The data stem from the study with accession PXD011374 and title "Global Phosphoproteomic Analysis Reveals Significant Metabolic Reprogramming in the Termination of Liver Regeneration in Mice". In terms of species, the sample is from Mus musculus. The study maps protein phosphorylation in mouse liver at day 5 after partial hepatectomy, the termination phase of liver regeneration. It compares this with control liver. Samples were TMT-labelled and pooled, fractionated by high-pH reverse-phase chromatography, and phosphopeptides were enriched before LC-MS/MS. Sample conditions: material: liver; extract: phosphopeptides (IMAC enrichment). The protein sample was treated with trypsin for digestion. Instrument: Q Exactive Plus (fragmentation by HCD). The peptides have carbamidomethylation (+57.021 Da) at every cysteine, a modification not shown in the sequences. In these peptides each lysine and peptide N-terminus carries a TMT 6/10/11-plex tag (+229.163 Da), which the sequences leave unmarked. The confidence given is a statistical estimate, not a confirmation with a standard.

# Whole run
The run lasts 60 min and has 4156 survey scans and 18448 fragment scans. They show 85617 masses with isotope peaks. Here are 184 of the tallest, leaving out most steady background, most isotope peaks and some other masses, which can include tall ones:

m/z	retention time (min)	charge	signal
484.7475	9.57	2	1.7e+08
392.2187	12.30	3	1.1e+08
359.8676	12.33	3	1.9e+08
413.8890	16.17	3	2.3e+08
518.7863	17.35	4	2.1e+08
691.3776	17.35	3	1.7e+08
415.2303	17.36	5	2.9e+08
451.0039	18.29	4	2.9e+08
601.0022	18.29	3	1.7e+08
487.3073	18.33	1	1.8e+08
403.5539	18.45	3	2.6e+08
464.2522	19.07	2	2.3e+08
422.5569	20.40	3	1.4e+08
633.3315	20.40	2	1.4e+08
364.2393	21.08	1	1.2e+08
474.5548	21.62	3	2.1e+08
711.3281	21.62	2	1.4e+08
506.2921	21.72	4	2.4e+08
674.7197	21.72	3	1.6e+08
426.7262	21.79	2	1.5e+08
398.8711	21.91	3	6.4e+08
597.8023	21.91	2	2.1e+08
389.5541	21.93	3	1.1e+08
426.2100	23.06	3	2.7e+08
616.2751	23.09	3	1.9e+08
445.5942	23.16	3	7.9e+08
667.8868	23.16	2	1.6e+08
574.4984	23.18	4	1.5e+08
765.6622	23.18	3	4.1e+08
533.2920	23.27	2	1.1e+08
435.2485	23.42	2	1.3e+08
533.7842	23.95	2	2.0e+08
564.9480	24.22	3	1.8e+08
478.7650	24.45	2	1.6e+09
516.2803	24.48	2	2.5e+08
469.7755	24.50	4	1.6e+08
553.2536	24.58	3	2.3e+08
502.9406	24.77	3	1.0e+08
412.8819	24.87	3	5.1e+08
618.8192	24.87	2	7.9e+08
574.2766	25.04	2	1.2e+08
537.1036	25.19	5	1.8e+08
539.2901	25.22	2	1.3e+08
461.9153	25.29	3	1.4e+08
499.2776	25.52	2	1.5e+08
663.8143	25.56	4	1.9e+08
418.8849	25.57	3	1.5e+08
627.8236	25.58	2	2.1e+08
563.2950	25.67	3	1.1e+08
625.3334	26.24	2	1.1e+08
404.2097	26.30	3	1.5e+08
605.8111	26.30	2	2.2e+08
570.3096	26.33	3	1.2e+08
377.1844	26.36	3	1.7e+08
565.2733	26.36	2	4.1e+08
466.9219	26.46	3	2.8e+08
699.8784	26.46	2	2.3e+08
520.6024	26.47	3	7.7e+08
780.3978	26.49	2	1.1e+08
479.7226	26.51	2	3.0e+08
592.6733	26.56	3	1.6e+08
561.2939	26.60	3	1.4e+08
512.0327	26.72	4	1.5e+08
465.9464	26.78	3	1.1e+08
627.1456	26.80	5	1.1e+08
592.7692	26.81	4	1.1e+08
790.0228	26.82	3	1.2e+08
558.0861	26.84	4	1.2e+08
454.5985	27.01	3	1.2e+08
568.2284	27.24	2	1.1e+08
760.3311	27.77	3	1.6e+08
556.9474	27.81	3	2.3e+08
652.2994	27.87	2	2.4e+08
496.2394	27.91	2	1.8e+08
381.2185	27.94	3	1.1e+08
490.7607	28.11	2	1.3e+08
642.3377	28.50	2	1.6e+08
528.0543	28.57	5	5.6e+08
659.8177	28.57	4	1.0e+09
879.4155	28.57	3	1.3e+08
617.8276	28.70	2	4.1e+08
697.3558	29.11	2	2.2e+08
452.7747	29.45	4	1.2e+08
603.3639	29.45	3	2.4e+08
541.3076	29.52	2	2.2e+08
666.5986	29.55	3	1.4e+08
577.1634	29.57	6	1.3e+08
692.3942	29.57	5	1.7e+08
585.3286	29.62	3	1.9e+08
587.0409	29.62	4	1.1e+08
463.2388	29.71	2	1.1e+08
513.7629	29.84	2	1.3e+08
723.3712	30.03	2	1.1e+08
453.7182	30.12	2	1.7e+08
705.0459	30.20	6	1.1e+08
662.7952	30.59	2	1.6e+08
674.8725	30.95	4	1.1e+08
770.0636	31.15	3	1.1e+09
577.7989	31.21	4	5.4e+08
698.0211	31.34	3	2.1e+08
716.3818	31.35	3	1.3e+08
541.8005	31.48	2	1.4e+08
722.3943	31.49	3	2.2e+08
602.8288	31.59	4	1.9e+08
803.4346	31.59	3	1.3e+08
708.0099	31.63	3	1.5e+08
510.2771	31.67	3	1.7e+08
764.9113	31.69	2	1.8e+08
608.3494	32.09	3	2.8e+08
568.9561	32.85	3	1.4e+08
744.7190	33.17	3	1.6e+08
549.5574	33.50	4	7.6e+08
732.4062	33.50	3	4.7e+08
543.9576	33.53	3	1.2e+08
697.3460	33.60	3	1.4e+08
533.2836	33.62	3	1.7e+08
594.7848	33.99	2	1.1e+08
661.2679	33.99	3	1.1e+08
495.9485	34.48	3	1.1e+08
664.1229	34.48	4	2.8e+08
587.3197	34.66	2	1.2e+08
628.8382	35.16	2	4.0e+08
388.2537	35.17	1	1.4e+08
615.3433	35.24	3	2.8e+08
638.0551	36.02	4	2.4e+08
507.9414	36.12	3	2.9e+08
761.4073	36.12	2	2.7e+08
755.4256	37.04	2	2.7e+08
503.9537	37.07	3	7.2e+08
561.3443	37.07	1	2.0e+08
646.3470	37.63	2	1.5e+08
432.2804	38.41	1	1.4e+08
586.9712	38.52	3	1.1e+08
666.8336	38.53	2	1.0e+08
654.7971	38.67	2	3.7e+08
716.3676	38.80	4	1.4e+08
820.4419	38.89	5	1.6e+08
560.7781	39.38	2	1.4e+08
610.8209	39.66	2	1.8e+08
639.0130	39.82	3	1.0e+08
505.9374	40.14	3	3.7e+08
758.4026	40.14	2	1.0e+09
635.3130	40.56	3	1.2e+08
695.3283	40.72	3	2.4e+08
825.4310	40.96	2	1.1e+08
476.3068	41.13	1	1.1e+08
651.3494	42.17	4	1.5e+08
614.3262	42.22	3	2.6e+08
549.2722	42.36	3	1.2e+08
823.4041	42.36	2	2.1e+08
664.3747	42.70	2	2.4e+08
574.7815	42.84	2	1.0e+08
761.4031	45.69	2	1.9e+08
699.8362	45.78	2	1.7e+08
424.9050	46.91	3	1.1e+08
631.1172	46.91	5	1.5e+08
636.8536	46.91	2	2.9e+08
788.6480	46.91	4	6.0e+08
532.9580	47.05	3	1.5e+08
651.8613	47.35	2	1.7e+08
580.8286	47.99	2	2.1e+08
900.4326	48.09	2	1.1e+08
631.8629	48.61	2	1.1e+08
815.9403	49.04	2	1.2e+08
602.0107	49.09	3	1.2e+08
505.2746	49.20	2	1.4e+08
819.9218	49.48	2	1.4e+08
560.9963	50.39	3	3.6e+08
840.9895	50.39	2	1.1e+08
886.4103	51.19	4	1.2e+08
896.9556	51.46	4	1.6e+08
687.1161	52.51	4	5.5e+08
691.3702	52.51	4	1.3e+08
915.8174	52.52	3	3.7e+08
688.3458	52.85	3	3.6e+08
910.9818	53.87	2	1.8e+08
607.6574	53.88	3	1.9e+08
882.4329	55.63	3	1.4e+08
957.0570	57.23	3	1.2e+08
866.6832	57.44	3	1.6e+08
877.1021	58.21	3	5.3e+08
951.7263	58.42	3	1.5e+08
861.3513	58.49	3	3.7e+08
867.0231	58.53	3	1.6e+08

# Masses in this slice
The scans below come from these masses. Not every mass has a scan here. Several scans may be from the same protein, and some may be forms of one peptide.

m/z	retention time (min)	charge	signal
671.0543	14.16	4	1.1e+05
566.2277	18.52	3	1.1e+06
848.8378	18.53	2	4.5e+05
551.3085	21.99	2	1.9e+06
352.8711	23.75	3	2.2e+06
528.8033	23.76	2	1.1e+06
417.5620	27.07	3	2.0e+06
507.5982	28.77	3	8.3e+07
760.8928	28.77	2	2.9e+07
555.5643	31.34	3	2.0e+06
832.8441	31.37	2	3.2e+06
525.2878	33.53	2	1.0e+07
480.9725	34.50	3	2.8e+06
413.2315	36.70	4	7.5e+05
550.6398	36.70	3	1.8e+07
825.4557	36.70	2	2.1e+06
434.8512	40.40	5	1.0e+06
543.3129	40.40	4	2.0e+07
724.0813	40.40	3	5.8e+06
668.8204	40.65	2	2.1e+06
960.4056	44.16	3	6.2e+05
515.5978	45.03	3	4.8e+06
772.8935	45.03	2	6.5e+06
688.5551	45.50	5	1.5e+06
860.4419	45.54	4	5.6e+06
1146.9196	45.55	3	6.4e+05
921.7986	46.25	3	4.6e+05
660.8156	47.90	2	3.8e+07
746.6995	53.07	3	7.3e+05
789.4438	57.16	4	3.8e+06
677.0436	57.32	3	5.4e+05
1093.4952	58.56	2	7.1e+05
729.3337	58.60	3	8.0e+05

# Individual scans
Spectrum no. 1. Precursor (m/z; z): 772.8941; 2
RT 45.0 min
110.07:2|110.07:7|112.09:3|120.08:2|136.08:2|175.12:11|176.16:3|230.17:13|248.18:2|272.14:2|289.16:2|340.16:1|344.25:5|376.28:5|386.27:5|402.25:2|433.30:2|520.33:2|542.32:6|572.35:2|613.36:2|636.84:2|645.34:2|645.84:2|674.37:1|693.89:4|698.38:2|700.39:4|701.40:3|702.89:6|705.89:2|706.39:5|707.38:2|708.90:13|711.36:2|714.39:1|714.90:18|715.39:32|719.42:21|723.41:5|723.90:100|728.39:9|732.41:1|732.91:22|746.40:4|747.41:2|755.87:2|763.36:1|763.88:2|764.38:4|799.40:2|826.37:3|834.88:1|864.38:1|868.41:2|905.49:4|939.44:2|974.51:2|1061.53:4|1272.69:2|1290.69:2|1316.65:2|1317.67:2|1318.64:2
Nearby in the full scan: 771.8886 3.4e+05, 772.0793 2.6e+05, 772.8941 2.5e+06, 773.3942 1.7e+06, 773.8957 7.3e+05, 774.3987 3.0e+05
Candidate: RSS(+79.97)ADFGLLNR (0.90); RS(+79.97)SADFGLLNR (0.10)
Positional isomers that this scan does not fully resolve.
From: Exocyst complex component 3-like 2 (Exoc3l2, D3YUP5)
Assigned peaks for the first candidate:
p-H3PO4++ 723.90
y6 719.42
tag ion 230.17
y1 175.12
b5-H3PO4 728.39
b3-H3PO4 542.32
b1 386.27
y8 905.49
p-NH3++ 764.38
y10-H3PO4 1061.53
b5 826.37
immonium F 120.08
b10-H3PO4 1272.69
y2-NH3 272.14
y5 572.35
p-H2O++ 763.88
y2 289.16
y9-H3PO4 974.51
y3 402.25
b4-H3PO4 613.36
b10-H3PO4++ 636.84

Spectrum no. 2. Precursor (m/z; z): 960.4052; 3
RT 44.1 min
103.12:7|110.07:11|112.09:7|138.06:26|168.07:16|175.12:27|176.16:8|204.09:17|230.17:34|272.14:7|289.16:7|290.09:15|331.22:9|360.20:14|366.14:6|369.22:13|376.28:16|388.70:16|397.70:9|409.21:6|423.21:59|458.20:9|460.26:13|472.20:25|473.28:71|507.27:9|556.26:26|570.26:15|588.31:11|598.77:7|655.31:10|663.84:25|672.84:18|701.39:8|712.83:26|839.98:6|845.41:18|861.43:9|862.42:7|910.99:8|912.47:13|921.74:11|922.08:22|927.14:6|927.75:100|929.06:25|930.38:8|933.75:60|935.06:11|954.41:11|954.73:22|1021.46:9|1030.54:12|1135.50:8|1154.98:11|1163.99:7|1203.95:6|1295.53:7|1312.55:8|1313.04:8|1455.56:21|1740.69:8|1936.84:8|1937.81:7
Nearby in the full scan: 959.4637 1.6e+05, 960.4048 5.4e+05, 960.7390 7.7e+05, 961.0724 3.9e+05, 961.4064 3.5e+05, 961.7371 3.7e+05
Candidate: TECRS(+79.97)PVGLDCCNCCLDLANR (0.99)
From: Isoform 3 of TSC22 domain family protein 3 (Tsc22d3, Q9Z2S7-3) (or a close relative)
Assigned peaks:
p-H3PO4+++ 927.75
y4 473.28
b5-H3PO4++ 423.21
tag ion 230.17
y1 175.12
b10++ 712.83
b5++ 472.20
b10-H3PO4++ 663.84
p-NH3+++ 954.73
y11 1455.56
b5-H3PO4 845.41
b4++ 388.70
b7++ 570.26
y3 360.20
b2 460.26
y5 588.31
b17-H3PO4++ 1154.98
p-H2O+++ 954.41
b9++ 655.31
b1 331.22
y8 1021.46
y7 861.43
y14 1740.69
y6 701.39
y9 1135.50
b8++ 598.77
y2 289.16
y2-NH3 272.14
immonium R-NH3 112.09
y10 1295.53
b17++ 1203.95

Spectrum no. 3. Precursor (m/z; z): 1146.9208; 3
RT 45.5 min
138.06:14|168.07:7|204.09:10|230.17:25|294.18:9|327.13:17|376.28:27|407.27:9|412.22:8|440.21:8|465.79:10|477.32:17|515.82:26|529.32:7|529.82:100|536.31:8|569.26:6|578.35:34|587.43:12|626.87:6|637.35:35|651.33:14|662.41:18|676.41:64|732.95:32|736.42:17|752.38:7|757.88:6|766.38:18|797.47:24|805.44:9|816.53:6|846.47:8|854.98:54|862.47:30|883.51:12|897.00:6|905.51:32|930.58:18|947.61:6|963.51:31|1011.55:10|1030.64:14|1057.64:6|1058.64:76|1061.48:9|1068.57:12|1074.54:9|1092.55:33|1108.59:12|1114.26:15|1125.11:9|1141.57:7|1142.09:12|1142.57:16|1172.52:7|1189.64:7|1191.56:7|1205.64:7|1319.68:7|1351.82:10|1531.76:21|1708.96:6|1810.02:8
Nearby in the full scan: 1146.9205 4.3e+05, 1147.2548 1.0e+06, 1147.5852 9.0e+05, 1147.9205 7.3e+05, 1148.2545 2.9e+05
Candidate: KTQNQPPVLEDTPDNIETGS(+79.97)VCTK (0.99)
From: Solute carrier family 23 member 1 (Slc23a1, Q9Z2J0)
Assigned peaks:
b5++ 529.82
b5 1058.64
b8++ 676.41
b11++ 854.98
y3 637.35
b6++ 578.35
y8-H3PO4 1092.55
b9++ 732.95
b12++ 905.51
y7-H3PO4 963.51
y6-H3PO4 862.47
y1 376.28
tag ion 230.17
b10++ 797.47
y12-H3PO4 1531.76
b4 930.58
y12-H3PO4++ 766.38
int. PDN 327.13
y4 736.42
y2 477.32
p-H3PO4+++ 1114.26
int. PPVLED 651.33
a5 1030.64
b15++ 1068.57
b1 587.43
b4++ 465.79
b14++ 1011.55
b8 1351.82
int. PPV 294.18
y7 1061.48
int. PPVL 407.27
b16++ 1125.11
y5-H3PO4 805.44
int. PDNI 440.21
b12 1810.02
b11-NH3++ 846.47
int. PPVLE 536.31
y10-H3PO4 1319.68
y8-H2O 1172.52
b17++ 1189.64
y9-H3PO4 1205.64
b12-NH3++ 897.00
b11 1708.96
b3 816.53
b7++ 626.87
int. PDNIE 569.26

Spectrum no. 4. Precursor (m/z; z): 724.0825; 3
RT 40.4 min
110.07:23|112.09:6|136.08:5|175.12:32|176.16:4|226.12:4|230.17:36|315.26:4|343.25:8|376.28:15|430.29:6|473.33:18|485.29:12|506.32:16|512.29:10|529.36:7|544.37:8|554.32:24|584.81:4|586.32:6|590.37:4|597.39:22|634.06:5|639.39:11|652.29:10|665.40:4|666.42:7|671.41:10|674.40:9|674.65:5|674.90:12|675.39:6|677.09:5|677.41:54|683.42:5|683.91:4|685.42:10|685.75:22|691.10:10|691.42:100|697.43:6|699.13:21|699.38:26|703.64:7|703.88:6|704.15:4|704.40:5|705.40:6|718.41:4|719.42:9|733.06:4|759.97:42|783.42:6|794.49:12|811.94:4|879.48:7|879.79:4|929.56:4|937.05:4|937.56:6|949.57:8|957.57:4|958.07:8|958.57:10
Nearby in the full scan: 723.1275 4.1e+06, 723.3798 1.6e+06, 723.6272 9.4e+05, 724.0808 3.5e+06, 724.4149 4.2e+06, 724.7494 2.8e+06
Candidate: LSVHGLKPLDS(+79.97)PGRR (0.99)
From: Thyroid hormone receptor interactor 11 (Trip11, B2RY51)
Assigned peaks:
p-H3PO4+++ 691.42
b10++ 759.97
tag ion 230.17
y1 175.12
y5-H3PO4 554.32
immonium H 110.07
b7++ 597.39
y4 485.29
b11-H3PO4++ 794.49
y5 652.29
b1 343.25
b14-H3PO4++ 949.57
b4 666.42
y8-H3PO4 879.48
b3 529.36
immonium R-NH3 112.09
b2 430.29
a1 315.26
p-NH3+++ 718.41

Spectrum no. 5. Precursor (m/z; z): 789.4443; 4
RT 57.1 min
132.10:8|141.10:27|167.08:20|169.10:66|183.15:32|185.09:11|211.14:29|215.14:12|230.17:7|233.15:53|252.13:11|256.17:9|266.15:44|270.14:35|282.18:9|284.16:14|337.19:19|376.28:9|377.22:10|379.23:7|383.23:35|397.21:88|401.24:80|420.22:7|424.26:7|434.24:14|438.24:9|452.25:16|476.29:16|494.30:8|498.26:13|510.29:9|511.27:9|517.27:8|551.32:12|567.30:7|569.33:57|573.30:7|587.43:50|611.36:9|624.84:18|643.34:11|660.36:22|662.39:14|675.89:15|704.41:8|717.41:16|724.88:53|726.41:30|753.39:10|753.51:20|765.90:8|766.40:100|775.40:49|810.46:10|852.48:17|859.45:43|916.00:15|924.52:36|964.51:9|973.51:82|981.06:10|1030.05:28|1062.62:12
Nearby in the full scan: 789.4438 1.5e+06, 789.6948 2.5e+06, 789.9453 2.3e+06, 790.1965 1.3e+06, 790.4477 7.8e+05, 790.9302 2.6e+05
Candidate: SADTPSAPSPPPTPAPVPVPLPPSVPAPVSV (0.60); anything else (0.40)
From: Epidermal growth factor receptor kinase substrate 8 (Eps8, Q08509), if the peptide is right
Assigned peaks:
y4 401.24
y6 569.33
y4-H2O 383.23
y9 852.48
y11 1062.62
y6-H2O 551.32
tag ion 230.17

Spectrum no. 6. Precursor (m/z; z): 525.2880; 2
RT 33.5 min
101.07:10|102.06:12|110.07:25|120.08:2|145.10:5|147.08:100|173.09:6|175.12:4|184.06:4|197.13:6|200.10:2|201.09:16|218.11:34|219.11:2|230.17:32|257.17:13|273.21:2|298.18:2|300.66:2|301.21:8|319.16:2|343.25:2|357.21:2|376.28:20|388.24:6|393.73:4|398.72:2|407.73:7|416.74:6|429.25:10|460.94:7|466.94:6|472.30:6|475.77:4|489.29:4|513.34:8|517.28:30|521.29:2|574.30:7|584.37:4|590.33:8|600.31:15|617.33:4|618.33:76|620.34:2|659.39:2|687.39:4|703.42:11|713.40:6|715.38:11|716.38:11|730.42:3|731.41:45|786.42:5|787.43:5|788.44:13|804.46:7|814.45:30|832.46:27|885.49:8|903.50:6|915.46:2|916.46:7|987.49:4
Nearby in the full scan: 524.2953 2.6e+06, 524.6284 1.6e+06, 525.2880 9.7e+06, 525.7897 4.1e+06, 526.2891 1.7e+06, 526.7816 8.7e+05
Candidate: ASETLTAQ (0.99)
From: Apolipoprotein A-I (Apoa1, Q00623)
Assigned peaks:
y1 147.08
b4 618.33
b5 731.41
y2 218.11
tag ion 230.17
b3 517.28
b6-H2O 814.45
b6 832.46
y2-NH3 201.09
b4-H2O 600.31
immonium E 102.06
a5 703.42
immonium Q 101.07
b1 301.21
a4 590.33
b7-H2O 885.49
a6 804.46
b7 903.50
int. TA 173.09
b2 388.24
b5-H2O 713.40
int. TA-CO 145.10
a3 489.29
y3 319.16
y2-H2O 200.10
a1 273.21
y2 iso1 219.11

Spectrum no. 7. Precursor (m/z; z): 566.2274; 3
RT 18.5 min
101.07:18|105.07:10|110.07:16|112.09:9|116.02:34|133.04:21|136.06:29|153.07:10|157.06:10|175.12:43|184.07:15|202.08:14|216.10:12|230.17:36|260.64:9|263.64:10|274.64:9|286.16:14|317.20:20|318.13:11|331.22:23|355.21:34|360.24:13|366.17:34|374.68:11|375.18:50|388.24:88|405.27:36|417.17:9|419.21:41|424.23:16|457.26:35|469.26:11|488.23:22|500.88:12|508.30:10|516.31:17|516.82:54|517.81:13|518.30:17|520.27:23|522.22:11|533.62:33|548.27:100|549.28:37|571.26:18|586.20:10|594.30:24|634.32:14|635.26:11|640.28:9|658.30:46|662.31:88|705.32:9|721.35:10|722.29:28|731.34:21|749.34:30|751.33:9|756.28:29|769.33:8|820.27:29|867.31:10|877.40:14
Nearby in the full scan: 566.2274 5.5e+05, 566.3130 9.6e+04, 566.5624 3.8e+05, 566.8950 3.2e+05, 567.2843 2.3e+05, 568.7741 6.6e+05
Candidate: SACNSQSM(+15.99)S(+79.97)PM(+15.99)R (0.99)
From: Growth factor receptor-bound protein 14 (Grb14, Q9JLM9)
Assigned peaks:
b3 548.27
b4 662.31
b2 388.24
y1 175.12
y3 419.21
tag ion 230.17
y3-CH4SO 355.21
b5 749.34
y6-CH4SO 756.28
y6 820.27
y6-H3PO4 722.29
a3 520.27
y4-H3PO4 488.23
immonium C(cam) 133.04
b5-H2O 731.34
b1 317.20
immonium Q 101.07
b6 877.40
a2 360.24
y5-H3PO4 635.26
y5-H3PO4++ 318.13
a5 721.35
y4 586.20
y2-NH3++ 153.07
immonium R-NH3 112.09

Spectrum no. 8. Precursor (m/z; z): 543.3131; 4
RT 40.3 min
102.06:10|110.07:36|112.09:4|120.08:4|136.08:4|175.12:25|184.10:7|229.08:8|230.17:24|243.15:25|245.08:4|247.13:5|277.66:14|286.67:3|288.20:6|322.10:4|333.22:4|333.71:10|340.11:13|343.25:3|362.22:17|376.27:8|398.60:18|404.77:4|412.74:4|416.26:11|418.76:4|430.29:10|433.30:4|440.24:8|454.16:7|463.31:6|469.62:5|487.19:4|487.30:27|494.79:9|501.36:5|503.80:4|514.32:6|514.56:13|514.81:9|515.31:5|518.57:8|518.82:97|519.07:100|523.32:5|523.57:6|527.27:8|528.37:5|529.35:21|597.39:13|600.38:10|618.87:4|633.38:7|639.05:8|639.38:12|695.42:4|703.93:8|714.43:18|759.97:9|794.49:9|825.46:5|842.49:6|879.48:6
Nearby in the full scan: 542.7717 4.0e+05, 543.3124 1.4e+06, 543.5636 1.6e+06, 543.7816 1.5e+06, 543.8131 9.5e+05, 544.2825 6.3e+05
The same neutral mass as scan 4, in a different charge state and at about the same time. The peaks in common include that scan's b1, b2, b3, b7++, b10++ and y1.
Candidate: LSVHGLKPLDS(+79.97)PGRR (0.99)
From: Thyroid hormone receptor interactor 11 (Trip11, B2RY51)
Assigned peaks:
p-H3PO4++++ iso1 519.07
p-H3PO4++++ 518.82
immonium H 110.07
y1 175.12
y4++ 243.15
tag ion 230.17
b3 529.35
b7+++ 398.60
b5++ 362.22
y5-H3PO4++ 277.66
b7++ 597.39
b4++ 333.71
b2 430.29
b11-H3PO4++ 794.49
b10++ 759.97
y8-H3PO4++ 440.24
y11-H3PO4++ 703.93
y8-H3PO4 879.48
int. GLK 528.37
a3 501.36
immonium R-NH3 112.09
y9-H3PO4++ 618.87
b6++ 418.76
b1 343.25

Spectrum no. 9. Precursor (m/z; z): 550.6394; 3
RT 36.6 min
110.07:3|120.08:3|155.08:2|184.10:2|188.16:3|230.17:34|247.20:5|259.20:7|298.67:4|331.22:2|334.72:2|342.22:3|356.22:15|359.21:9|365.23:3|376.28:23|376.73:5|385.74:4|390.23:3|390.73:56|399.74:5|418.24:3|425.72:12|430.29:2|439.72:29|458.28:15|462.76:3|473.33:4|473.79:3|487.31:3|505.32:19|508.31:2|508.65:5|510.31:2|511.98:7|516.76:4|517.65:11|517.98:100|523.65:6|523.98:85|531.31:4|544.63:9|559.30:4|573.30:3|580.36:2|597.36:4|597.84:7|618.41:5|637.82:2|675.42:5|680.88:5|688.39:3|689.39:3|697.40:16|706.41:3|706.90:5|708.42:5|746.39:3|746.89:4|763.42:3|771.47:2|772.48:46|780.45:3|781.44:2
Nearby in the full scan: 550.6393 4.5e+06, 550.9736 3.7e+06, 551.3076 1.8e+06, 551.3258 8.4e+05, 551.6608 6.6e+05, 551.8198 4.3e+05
Candidate: EVPRS(+79.97)PGIEK (0.99)
From: Protein PRRC2B (Prrc2b, Q7TPM1)
Assigned peaks:
p-H3PO4+++ 517.98
b5-H3PO4++ 390.73
y5 772.48
tag ion 230.17
b5++ 439.72
y1 376.28
y2 505.32
b2 458.28
b4++ 356.22
b1 359.21
p-H2O+++ 544.63
y4 675.42
y3 618.41
b7++ 516.76
y9-H3PO4++ 597.36
b8++ 573.30
y2-H2O 487.31
b5-H3PO4 780.45
a1 331.22
b9++ 637.82
a2 430.29
int. PG 155.08

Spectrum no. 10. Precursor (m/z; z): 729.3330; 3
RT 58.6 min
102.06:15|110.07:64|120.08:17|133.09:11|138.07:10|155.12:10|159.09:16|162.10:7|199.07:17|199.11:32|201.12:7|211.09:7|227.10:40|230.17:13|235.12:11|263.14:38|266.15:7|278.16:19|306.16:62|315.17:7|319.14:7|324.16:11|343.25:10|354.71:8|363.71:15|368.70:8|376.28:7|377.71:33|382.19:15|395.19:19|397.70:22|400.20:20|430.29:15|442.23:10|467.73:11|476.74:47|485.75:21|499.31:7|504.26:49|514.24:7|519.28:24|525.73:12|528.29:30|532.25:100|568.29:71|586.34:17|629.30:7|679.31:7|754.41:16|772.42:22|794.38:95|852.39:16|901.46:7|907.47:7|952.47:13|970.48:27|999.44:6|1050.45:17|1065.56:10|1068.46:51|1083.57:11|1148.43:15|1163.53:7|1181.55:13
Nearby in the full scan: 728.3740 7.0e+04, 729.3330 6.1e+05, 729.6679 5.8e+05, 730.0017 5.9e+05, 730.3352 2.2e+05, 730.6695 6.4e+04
Candidate: LSS(+79.97)SWES(+79.97)LLPEPAHPF (0.85); LSSS(+79.97)WES(+79.97)LLPEPAHPF (0.10)
Positional isomers that this scan does not fully resolve.
From: Spectrin beta chain, erythrocytic (Sptb, P15508)
Assigned peaks for the first candidate:
int. PEPAH 532.25
y7 794.38
y5 568.29
immonium H 110.07
int. PAH 306.16
b7-H3PO4 1068.46
y2 263.14
y7++ 397.70
b5-H3PO4 772.42
y3 400.20
int. PEPA 395.19
b4-H3PO4 586.34
immonium F 120.08
immonium W 159.09
b5-H2O 852.39
b7-H2O 1148.43
immonium E 102.06
y3-H2O 382.19
b2 430.29
tag ion 230.17
b8-H3PO4 1181.55
int. PEP 324.16
b1 343.25
b6-H3PO4 901.46
y8 907.47
b3-H3PO4 499.31
int. PEPAHP 629.30
b6 999.44

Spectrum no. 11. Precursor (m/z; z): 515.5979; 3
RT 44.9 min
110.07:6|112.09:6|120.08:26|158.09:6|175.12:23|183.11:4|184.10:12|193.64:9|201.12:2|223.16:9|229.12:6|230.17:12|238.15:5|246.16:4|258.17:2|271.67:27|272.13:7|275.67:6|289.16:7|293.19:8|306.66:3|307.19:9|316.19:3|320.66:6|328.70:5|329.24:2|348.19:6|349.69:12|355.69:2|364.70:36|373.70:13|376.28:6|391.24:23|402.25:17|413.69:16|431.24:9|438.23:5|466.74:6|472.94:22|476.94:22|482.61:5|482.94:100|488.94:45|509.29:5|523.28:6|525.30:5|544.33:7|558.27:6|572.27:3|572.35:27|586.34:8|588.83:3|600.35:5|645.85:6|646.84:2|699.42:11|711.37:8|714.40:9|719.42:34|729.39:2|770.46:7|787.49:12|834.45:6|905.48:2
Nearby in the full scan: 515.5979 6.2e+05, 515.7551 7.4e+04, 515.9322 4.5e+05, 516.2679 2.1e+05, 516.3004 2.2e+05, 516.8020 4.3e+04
Same neutral mass as scan 1, in a different charge state and at about the same time. The peaks in common include scan 1's y1, y2, y3, y5, y6 and y8.
Candidate: RSS(+79.97)ADFGLLNR (0.65); RS(+79.97)SADFGLLNR (0.30)
Positional isomers that this scan does not fully resolve.
From: Exocyst complex component 3-like 2 (Exoc3l2, D3YUP5)
Assigned peaks for the first candidate:
p-H3PO4+++ 482.94
b5-H3PO4++ 364.70
y6 719.42
b3-H3PO4++ 271.67
y5 572.35
immonium F 120.08
y1 175.12
y3 402.25
b5++ 413.69
tag ion 230.17
b1++ 193.64
b4-H3PO4++ 307.19
y2-NH3 272.13
y2 289.16
b7-H3PO4++ 466.74
b3++ 320.66
y1-NH3 158.09
y7 834.45
immonium R-NH3 112.09
b8-H3PO4++ 523.28
b6-H3PO4++ 438.23
b8++ 572.27
y4++ 258.17
y8 905.48

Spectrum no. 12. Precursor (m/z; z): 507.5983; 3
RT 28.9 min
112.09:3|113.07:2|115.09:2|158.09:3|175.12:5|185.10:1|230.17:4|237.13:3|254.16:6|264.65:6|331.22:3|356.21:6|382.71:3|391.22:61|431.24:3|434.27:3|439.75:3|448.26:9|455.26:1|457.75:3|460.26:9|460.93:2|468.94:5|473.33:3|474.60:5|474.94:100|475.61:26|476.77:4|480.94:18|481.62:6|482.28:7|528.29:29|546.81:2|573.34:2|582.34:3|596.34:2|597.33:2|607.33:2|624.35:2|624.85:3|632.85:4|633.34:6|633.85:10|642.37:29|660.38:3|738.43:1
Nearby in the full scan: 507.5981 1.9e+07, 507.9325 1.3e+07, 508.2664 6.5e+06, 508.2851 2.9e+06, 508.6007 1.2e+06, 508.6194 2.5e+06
Candidate: TELS(+79.97)PRPGAAGR (0.99)
From: Translation initiation factor eIF2B subunit delta (Eif2b4, Q61749)
Assigned peaks:
p-H3PO4+++ 474.94
y8++ 391.22
y6 528.29
b4-H3PO4 642.37
b2 460.26
b6-H3PO4++ 448.26
y10-H3PO4++ 482.28
int. PR 254.16
y6++ 264.65
y1 175.12
tag ion 230.17
immonium R-NH3 112.09
y1-NH3 158.09
b11-H3PO4++ 624.85
y5 431.24
y8-NH3++ 382.71
b1 331.22
b10-H3PO4++ 596.34
b3 573.34

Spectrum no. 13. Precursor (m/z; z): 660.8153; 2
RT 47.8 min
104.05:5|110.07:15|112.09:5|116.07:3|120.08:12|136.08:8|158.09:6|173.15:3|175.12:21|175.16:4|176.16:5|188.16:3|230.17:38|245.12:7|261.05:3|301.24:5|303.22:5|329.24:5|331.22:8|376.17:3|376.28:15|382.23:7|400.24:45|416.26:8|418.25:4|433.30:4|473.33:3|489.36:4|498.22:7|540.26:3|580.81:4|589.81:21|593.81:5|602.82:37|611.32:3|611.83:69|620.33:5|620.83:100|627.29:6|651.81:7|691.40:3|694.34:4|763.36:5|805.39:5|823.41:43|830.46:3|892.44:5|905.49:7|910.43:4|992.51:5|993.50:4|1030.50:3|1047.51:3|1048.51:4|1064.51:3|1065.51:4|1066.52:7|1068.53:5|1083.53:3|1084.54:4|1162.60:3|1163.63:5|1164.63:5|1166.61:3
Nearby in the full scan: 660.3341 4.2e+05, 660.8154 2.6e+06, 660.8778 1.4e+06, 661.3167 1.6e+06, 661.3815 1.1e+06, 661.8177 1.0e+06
Candidate: TS(+79.97)PVSFMSR (0.99)
From: Spectrin beta chain, erythrocytic (Sptb, P15508)
Assigned peaks:
p-H3PO4++ 611.83
b2-H3PO4 400.24
y7 823.41
tag ion 230.17
y1 175.12
immonium F 120.08
b1 331.22
p-H2O++ 651.81
b2 498.22
y2-NH3 245.12
y1-NH3 158.09
y5 627.29
y8-H3PO4 892.44
b5-H2O 763.36
a1 303.22
immonium R-NH3 112.09
immonium M 104.05
b6-H2O 910.43
b4 694.34
y4 540.26
b6-H3PO4 830.46
y3-NH3 376.17

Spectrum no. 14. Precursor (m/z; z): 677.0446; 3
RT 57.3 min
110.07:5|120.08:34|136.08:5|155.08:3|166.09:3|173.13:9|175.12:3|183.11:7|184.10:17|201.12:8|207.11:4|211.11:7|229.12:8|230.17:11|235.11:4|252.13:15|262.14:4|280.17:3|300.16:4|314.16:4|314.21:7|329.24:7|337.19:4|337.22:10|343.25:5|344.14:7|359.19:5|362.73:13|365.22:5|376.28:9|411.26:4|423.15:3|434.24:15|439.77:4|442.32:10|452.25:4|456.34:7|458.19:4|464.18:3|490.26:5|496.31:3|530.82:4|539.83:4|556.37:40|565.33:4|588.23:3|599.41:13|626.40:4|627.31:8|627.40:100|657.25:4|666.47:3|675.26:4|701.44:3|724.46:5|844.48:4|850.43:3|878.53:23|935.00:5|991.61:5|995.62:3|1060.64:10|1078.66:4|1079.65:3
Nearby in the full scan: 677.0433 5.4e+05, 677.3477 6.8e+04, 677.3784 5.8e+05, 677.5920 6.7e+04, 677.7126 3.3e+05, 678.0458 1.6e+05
Candidate: LSSEYEVIKSTASR picked at isotope +1 (0.40); anything else (0.60)
From: Thyroid hormone receptor interactor 11 (Trip11, B2RY51), if the peptide is right
Assigned peaks:
y6 878.53
y5-H2O++ 252.13
y4 434.24
tag ion 230.17
b1 343.25
immonium Y 136.08
y7 991.61
y6++ 439.77
y1 175.12
y7++ 496.31

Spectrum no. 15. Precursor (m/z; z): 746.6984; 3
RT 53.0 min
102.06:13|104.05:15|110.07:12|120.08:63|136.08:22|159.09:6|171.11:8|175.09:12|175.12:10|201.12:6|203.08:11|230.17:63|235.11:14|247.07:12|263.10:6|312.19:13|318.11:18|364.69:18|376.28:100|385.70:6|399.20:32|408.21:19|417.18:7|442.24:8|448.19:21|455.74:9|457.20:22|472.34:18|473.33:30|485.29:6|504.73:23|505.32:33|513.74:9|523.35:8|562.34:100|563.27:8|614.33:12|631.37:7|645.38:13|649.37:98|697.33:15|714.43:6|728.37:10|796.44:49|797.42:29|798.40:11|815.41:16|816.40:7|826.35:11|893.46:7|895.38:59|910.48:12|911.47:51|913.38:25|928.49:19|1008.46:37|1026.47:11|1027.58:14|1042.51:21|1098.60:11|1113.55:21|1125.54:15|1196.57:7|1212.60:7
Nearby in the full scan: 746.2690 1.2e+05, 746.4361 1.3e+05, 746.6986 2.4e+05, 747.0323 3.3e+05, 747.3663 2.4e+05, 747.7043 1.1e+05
Candidate: SVS(+79.97)ENSLVAMDFSGEK (0.75); S(+79.97)VSENSLVAMDFSGEK (0.20)
Positional isomers that this scan does not fully resolve.
From: Growth factor receptor-bound protein 14 (Grb14, Q9JLM9)
Assigned peaks for the first candidate:
y3 562.34
y1 376.28
y4 649.37
immonium F 120.08
tag ion 230.17
b6-H2O 895.38
y6 911.47
y5 796.44
b7-H2O 1008.46
y2 505.32
y7 1042.51
y8 1113.55
b7-H3PO4 928.49
int. AMD 318.11
b6-H3PO4 815.41
b8 1125.54
immonium M 104.05
int. FS 235.11
immonium E 102.06
b4-H3PO4 614.33
int. MD 247.07
int. AM-CO 175.09
b7 1026.47
int. AM 203.08
b5 826.35
b9-H3PO4 1098.60
b5-H3PO4 728.37
int. VA 171.11
y6-H2O 893.46
y4-H2O 631.37
int. VAMD 417.18
b9 1196.57
int. DF 263.10
b3-H3PO4 485.29
int. SL 201.12

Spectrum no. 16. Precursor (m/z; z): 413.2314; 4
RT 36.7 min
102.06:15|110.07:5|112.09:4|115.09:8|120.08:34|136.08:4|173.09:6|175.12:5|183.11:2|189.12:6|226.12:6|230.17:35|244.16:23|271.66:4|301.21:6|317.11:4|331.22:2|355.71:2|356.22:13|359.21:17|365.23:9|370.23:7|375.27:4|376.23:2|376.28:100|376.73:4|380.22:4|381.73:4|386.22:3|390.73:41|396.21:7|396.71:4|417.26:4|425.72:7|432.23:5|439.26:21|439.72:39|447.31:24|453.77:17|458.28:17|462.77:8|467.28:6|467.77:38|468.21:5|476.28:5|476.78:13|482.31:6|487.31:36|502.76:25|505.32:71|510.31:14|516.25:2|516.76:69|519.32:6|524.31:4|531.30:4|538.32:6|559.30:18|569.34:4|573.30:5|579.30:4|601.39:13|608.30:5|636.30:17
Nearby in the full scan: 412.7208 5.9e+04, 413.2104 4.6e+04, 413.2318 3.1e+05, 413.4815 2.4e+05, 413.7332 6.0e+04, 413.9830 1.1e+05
Same neutral mass as scan 9, in a different charge state and at about the same time. Shared peaks include that scan's b1, b2, b4++, b5++, b7++, b8++, y1 and y2.
Candidate: EVPRS(+79.97)PGIEK (0.99)
From: Protein PRRC2B (Prrc2b, Q7TPM1)
Assigned peaks:
y1 376.28
y2 505.32
b7++ 516.76
b5-H3PO4++ 390.73
b5++ 439.72
b7-H3PO4++ 467.77
y2-H2O 487.31
tag ion 230.17
y2-H2O++ 244.16
b6-H3PO4++ 439.26
b1 359.21
b2 458.28
immonium E 102.06
b4++ 356.22
b8++ 573.30
immonium R-NH3 112.09
b8-H3PO4++ 524.31
a1 331.22

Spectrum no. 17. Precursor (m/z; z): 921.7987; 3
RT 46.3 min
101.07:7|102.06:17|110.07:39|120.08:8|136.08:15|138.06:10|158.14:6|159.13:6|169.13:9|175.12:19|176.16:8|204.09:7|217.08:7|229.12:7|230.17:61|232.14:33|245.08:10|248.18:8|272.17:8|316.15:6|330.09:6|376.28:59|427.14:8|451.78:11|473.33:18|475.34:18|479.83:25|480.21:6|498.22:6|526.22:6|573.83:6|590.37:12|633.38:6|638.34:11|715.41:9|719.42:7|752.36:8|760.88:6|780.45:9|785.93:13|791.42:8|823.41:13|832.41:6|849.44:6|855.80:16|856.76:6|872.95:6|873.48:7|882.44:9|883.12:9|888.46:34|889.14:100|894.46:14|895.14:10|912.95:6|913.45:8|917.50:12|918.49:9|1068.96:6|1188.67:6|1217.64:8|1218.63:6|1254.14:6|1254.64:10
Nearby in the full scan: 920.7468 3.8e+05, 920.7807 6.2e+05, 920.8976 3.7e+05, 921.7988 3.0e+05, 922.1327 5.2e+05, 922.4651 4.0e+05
Candidate: LKFS(+79.97)DDEDEEDVVKDGR (0.90)
From: Protein PRRC2B (Prrc2b, Q7TPM1)
Assigned peaks:
p-H3PO4+++ 889.14
tag ion 230.17
y2 232.14
y1 175.12
immonium E 102.06
y6++ 451.78
y9++ 638.34
b15-H3PO4++ 1217.64
immonium F 120.08

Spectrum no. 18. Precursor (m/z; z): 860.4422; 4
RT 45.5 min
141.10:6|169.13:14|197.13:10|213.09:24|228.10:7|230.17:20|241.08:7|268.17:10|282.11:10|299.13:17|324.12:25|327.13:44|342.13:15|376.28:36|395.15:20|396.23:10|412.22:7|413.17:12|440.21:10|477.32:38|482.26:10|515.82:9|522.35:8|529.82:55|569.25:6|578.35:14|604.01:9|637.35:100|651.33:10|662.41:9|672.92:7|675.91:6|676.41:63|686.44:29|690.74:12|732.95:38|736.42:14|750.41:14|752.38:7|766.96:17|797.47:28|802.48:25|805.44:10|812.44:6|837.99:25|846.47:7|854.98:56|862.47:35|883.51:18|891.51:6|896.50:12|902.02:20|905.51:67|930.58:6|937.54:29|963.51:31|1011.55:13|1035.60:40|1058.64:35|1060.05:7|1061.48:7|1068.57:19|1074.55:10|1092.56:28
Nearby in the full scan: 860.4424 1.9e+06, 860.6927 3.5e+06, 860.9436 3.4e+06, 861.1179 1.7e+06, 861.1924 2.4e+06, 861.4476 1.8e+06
The same neutral mass as scan 3, at another charge and at about the same time. Recurring here: scan 3's b12++, b14++, b15++, y1, y2, y3, y4 and y7.
Candidate: KTQNQPPVLEDTPDNIETGS(+79.97)VCTK (0.99)
From: Solute carrier family 23 member 1 (Slc23a1, Q9Z2J0)
Assigned peaks:
y3 637.35
b12++ 905.51
b8++ 676.41
b11++ 854.98
b5++ 529.82
int. PDN 327.13
b9++ 732.95
y2 477.32
y1 376.28
y6-H3PO4 862.47
b5 1058.64
y7-H3PO4 963.51
y8-H3PO4 1092.56
b10++ 797.47
int. PD 213.09
tag ion 230.17
b15++ 1068.57
b6++ 578.35
y4 736.42
int. PV-CO 169.13
b14++ 1011.55
b12-H2O++ 896.50
int. PV 197.13
y7-H3PO4++ 482.26
y5-H3PO4 805.44
int. PDNI 440.21
int. PPVLED 651.33
y7 1061.48
b11-NH3++ 846.47
b15-NH3++ 1060.05
int. PDNIE 569.25
b4 930.58

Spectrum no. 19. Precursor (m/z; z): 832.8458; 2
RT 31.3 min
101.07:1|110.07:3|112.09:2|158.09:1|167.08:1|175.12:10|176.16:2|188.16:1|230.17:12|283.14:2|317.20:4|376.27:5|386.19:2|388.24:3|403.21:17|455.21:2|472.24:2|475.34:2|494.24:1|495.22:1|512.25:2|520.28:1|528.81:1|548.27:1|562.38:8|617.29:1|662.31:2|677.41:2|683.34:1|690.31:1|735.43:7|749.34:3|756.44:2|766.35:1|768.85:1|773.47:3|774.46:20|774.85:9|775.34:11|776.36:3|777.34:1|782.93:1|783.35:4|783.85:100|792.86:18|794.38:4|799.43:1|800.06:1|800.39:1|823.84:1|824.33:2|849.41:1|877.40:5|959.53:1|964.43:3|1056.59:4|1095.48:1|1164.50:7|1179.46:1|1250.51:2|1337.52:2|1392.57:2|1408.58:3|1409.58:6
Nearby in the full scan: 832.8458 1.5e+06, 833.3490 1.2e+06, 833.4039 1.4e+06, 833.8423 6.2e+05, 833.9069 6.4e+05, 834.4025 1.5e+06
Compared with scan 7, this peptide measures about 31.98 Da lighter. Recurring here: scan 7's b1, b2, b3, b4, b5, b6 and y1.
Candidate: SACNSQSMS(+79.97)PMR (0.99)
From: Growth factor receptor-bound protein 14 (Grb14, Q9JLM9)
Assigned peaks:
p-H3PO4++ 783.85
y3 403.21
tag ion 230.17
y1 175.12
b9-H3PO4 1164.50
b6 877.40
b1 317.20
b7 964.43
b2 388.24
b5 749.34
immonium R-NH3 112.09
b4 662.31
y11-H3PO4 1250.51
y4-H3PO4 472.24
y3-NH3 386.19
p-NH3++ 824.33
b3 548.27
y6-H3PO4 690.31
y1-NH3 158.09
y10-H3PO4 1179.46
p-H2O++ 823.84
a3 520.28
b8 1095.48
a6 849.41
immonium Q 101.07

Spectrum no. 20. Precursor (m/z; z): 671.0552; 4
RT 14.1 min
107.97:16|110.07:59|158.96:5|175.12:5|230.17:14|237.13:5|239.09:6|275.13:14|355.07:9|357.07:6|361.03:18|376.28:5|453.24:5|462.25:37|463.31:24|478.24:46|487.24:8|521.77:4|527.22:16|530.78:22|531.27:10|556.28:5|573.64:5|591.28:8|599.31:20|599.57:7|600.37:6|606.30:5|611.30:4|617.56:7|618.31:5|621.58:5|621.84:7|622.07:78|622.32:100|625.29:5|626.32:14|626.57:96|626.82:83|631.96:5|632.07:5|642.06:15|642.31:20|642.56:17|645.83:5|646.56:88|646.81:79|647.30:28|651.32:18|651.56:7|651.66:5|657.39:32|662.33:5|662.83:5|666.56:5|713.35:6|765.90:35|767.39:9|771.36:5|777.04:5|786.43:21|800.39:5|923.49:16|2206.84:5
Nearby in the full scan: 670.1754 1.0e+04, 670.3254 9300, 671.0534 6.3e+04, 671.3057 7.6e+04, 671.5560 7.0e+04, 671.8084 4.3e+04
Candidate: SSS(+79.97)RPCS(+79.97)PVHHHHEGHSK (0.30); SS(+79.97)SRPCS(+79.97)PVHHHHEGHSK (0.25); S(+79.97)SSRPCS(+79.97)PVHHHHEGHSK (0.25); SS(+79.97)S(+79.97)RPCSPVHHHHEGHSK (0.05)
Positional isomers that this scan does not fully resolve.
From: Ubiquitin carboxyl-terminal hydrolase 20 (Usp20, Q8C6M1)
Assigned peaks for the first candidate:
p-H3PO4++++ 646.56
p-H3PO4++++ iso1 646.81
immonium H 110.07
y6++ 462.25
y11++ 765.90
y4 657.39
y2 463.31
y7++ 530.78
y5 786.43
y8++ 599.31
b7-H3PO4++ 527.22
y6 923.49
tag ion 230.17
y3 600.37
b9-H3PO4++ 625.29
y1 376.28
p-H2O++++ 666.56
y6-H2O++ 453.24
y7-H2O++ 521.77

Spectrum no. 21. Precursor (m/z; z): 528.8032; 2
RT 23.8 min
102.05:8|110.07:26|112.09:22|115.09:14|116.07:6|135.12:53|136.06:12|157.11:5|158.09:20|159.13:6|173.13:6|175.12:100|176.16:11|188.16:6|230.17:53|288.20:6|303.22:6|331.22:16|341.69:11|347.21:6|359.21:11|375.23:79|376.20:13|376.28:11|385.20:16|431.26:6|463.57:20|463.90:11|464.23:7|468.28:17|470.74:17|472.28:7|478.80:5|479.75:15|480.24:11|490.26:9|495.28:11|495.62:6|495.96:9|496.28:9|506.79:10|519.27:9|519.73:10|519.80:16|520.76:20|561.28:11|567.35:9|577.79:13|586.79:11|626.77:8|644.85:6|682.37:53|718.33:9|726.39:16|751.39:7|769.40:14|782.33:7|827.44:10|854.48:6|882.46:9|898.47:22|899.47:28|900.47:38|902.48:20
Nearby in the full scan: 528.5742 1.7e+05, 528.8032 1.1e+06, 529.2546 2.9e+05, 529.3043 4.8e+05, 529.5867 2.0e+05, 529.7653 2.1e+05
Candidate: THVDSLR (0.99)
From: Apolipoprotein A-I (Apoa1, Q00623)
Assigned peaks:
y1 175.12
y3 375.23
b4 682.37
tag ion 230.17
immonium H 110.07
immonium R-NH3 112.09
y1-NH3 158.09
b2 468.28
y6 726.39
b1 331.22
p-H2O++ 519.80
b5++ 385.20
b5 769.40
b5-H2O++ 376.20
b4++ 341.69
b3 567.35
b5-H2O 751.39
y2 288.20
a1 303.22
y1-H2O 157.11

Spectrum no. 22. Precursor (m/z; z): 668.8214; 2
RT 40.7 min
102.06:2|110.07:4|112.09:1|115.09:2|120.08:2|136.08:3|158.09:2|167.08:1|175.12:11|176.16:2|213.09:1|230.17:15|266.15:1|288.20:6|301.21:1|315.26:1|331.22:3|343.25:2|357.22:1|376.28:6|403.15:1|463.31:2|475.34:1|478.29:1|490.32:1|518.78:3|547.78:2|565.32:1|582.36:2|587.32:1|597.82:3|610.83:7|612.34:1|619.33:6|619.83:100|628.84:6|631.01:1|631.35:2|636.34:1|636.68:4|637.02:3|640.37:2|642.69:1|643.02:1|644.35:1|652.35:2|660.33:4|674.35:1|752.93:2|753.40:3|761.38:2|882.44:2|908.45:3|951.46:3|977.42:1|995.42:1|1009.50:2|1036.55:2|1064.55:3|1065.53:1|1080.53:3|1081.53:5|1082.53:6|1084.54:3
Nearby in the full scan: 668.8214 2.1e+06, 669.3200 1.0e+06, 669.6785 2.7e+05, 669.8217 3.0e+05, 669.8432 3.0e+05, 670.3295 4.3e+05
Candidate: TFSSTES(+79.97)LR (0.99)
From: Golgin subfamily A member 2 (Golga2, Q921M4)
Assigned peaks:
p-H3PO4++ 619.83
tag ion 230.17
y1 175.12
y2 288.20
b1 331.22
b5 753.40
y8-H3PO4 908.45
b7-H3PO4 951.46
b8-H3PO4 1064.55
y1-NH3 158.09
immonium E 102.06
b4 652.35
y7-H3PO4 761.38
b6 882.44
immonium F 120.08
b3 565.32
immonium R-NH3 112.09
y6-H3PO4 674.35
y3-H3PO4 357.22
b2 478.29
y5-H3PO4 587.32

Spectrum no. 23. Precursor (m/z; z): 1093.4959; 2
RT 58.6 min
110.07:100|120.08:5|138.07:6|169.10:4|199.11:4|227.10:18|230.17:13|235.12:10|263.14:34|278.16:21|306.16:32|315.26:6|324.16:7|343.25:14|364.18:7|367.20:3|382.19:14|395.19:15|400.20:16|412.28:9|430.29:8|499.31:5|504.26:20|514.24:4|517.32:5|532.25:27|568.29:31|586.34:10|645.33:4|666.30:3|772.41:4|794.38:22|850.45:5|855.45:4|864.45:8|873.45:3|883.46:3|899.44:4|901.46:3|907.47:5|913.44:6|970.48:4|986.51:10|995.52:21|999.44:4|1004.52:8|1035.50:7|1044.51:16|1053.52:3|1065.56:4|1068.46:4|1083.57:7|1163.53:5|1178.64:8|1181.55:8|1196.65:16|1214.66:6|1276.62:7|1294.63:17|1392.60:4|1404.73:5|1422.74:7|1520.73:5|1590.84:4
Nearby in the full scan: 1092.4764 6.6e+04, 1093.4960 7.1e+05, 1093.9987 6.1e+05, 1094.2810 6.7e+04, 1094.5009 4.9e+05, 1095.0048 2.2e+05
Same neutral mass as scan 10, at another charge and at about the same time. A modification may sit on another residue here, which would move the fragments between the two sites. Shared peaks include that scan's b1, b2, b6, y2, y3, y5, y7 and y8.
Candidate: LSSS(+79.97)WES(+79.97)LLPEPAHPF (0.85); LSS(+79.97)SWES(+79.97)LLPEPAHPF (0.10)
Positional isomers that this scan does not fully resolve.
From: Spectrin beta chain, erythrocytic (Sptb, P15508)
Assigned peaks for the first candidate:
immonium H 110.07
y2 263.14
int. PAH 306.16
y5 568.29
int. PEPAH 532.25
y7 794.38
int. PE 227.10
b9-H3PO4 1294.63
y3 400.20
p-H3PO4++ 1044.51
int. PEPA 395.19
y3-H2O 382.19
b1 343.25
tag ion 230.17
b4-H3PO4 586.34
int. HP 235.12
b2-H2O 412.28
b2 430.29
b8-H3PO4 1181.55
int. PEP 324.16
b14-H3PO4++ 913.44
a1 315.26
y8 907.47
b11-H3PO4 1520.73
b3 517.32
immonium F 120.08
b3-H2O 499.31
b6 999.44
int. PE-CO 199.11
b7-H3PO4 1068.46
b9 1392.60
int. PA 169.10
b6-H3PO4 901.46
b4-H2O 666.30

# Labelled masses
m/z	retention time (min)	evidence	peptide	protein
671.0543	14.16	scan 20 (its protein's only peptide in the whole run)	SSS(+79.97)RPCS(+79.97)PVHHHHEGHSK (site uncertain)	Usp20 (rests on one peptide)
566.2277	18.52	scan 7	SACNSQSM(+15.99)S(+79.97)PM(+15.99)R	Grb14
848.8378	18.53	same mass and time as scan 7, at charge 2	SACNSQSM(+15.99)S(+79.97)PM(+15.99)R	Grb14
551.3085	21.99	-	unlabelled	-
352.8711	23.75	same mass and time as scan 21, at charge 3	THVDSLR	Apoa1
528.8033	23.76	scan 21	THVDSLR	Apoa1
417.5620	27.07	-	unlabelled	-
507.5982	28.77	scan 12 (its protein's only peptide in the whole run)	TELS(+79.97)PRPGAAGR	Eif2b4 (rests on one peptide)
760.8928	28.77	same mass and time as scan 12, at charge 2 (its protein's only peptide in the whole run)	TELS(+79.97)PRPGAAGR	Eif2b4 (rests on one peptide)
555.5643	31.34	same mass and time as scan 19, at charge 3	SACNSQSMS(+79.97)PMR	Grb14
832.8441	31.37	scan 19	SACNSQSMS(+79.97)PMR	Grb14
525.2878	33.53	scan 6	ASETLTAQ	Apoa1
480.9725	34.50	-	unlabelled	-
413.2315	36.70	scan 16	EVPRS(+79.97)PGIEK	Prrc2b
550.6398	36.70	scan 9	EVPRS(+79.97)PGIEK	Prrc2b
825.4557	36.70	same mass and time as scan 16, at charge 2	EVPRS(+79.97)PGIEK	Prrc2b
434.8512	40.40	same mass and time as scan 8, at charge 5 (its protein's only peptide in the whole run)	LSVHGLKPLDS(+79.97)PGRR	Trip11 (rests on one peptide)
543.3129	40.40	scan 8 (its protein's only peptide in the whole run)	LSVHGLKPLDS(+79.97)PGRR	Trip11 (rests on one peptide)
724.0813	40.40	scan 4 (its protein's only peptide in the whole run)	LSVHGLKPLDS(+79.97)PGRR	Trip11 (rests on one peptide)
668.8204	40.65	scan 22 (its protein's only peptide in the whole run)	TFSSTES(+79.97)LR	Golga2 (rests on one peptide)
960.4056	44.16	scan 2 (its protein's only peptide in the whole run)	TECRS(+79.97)PVGLDCCNCCLDLANR	Tsc22d3 (or a close relative) (rests on one peptide)
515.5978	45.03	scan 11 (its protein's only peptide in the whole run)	RSS(+79.97)ADFGLLNR (site uncertain)	Exoc3l2 (rests on one peptide)
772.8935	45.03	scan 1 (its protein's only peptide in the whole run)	RSS(+79.97)ADFGLLNR (site uncertain)	Exoc3l2 (rests on one peptide)
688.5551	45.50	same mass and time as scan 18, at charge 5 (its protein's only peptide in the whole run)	KTQNQPPVLEDTPDNIETGS(+79.97)VCTK	Slc23a1 (rests on one peptide)
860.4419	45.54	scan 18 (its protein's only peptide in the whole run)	KTQNQPPVLEDTPDNIETGS(+79.97)VCTK	Slc23a1 (rests on one peptide)
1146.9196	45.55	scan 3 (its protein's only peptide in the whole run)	KTQNQPPVLEDTPDNIETGS(+79.97)VCTK	Slc23a1 (rests on one peptide)
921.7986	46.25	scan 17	LKFS(+79.97)DDEDEEDVVKDGR	Prrc2b
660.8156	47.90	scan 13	TS(+79.97)PVSFMSR	Sptb
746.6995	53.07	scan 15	SVS(+79.97)ENSLVAMDFSGEK (site uncertain)	Grb14
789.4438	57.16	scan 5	SADTPSAPSPPPTPAPVPVPLPPSVPAPVSV (uncertain)	Eps8, if the peptide is right
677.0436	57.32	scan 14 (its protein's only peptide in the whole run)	LSSEYEVIKSTASR picked at isotope +1 (only a guess)	Trip11, if the peptide is right (rests on one peptide)
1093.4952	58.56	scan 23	LSSS(+79.97)WES(+79.97)LLPEPAHPF (site uncertain)	Sptb
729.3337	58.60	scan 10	LSS(+79.97)SWES(+79.97)LLPEPAHPF (site uncertain)	Sptb

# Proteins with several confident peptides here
- Scans 6 and 21: 2 peptides of Apolipoprotein A-I (Apoa1, Q00623). These scans cover residues 177-183 and 257-264 of its 264 residues.
- Scans 7, 15 and 19: 2 peptides of Growth factor receptor-bound protein 14 (Grb14, Q9JLM9). These scans cover residues 356-383 of its 538 residues.
- Scans 9, 16 and 17: 2 peptides of Protein PRRC2B (Prrc2b, Q7TPM1). These scans cover residues 384-400 and 551-560 of its 1486 residues.
- Scans 10, 13 and 23: 2 peptides of Spectrin beta chain, erythrocytic (Sptb, P15508). These scans cover residues 2104-2128 of its 2128 residues.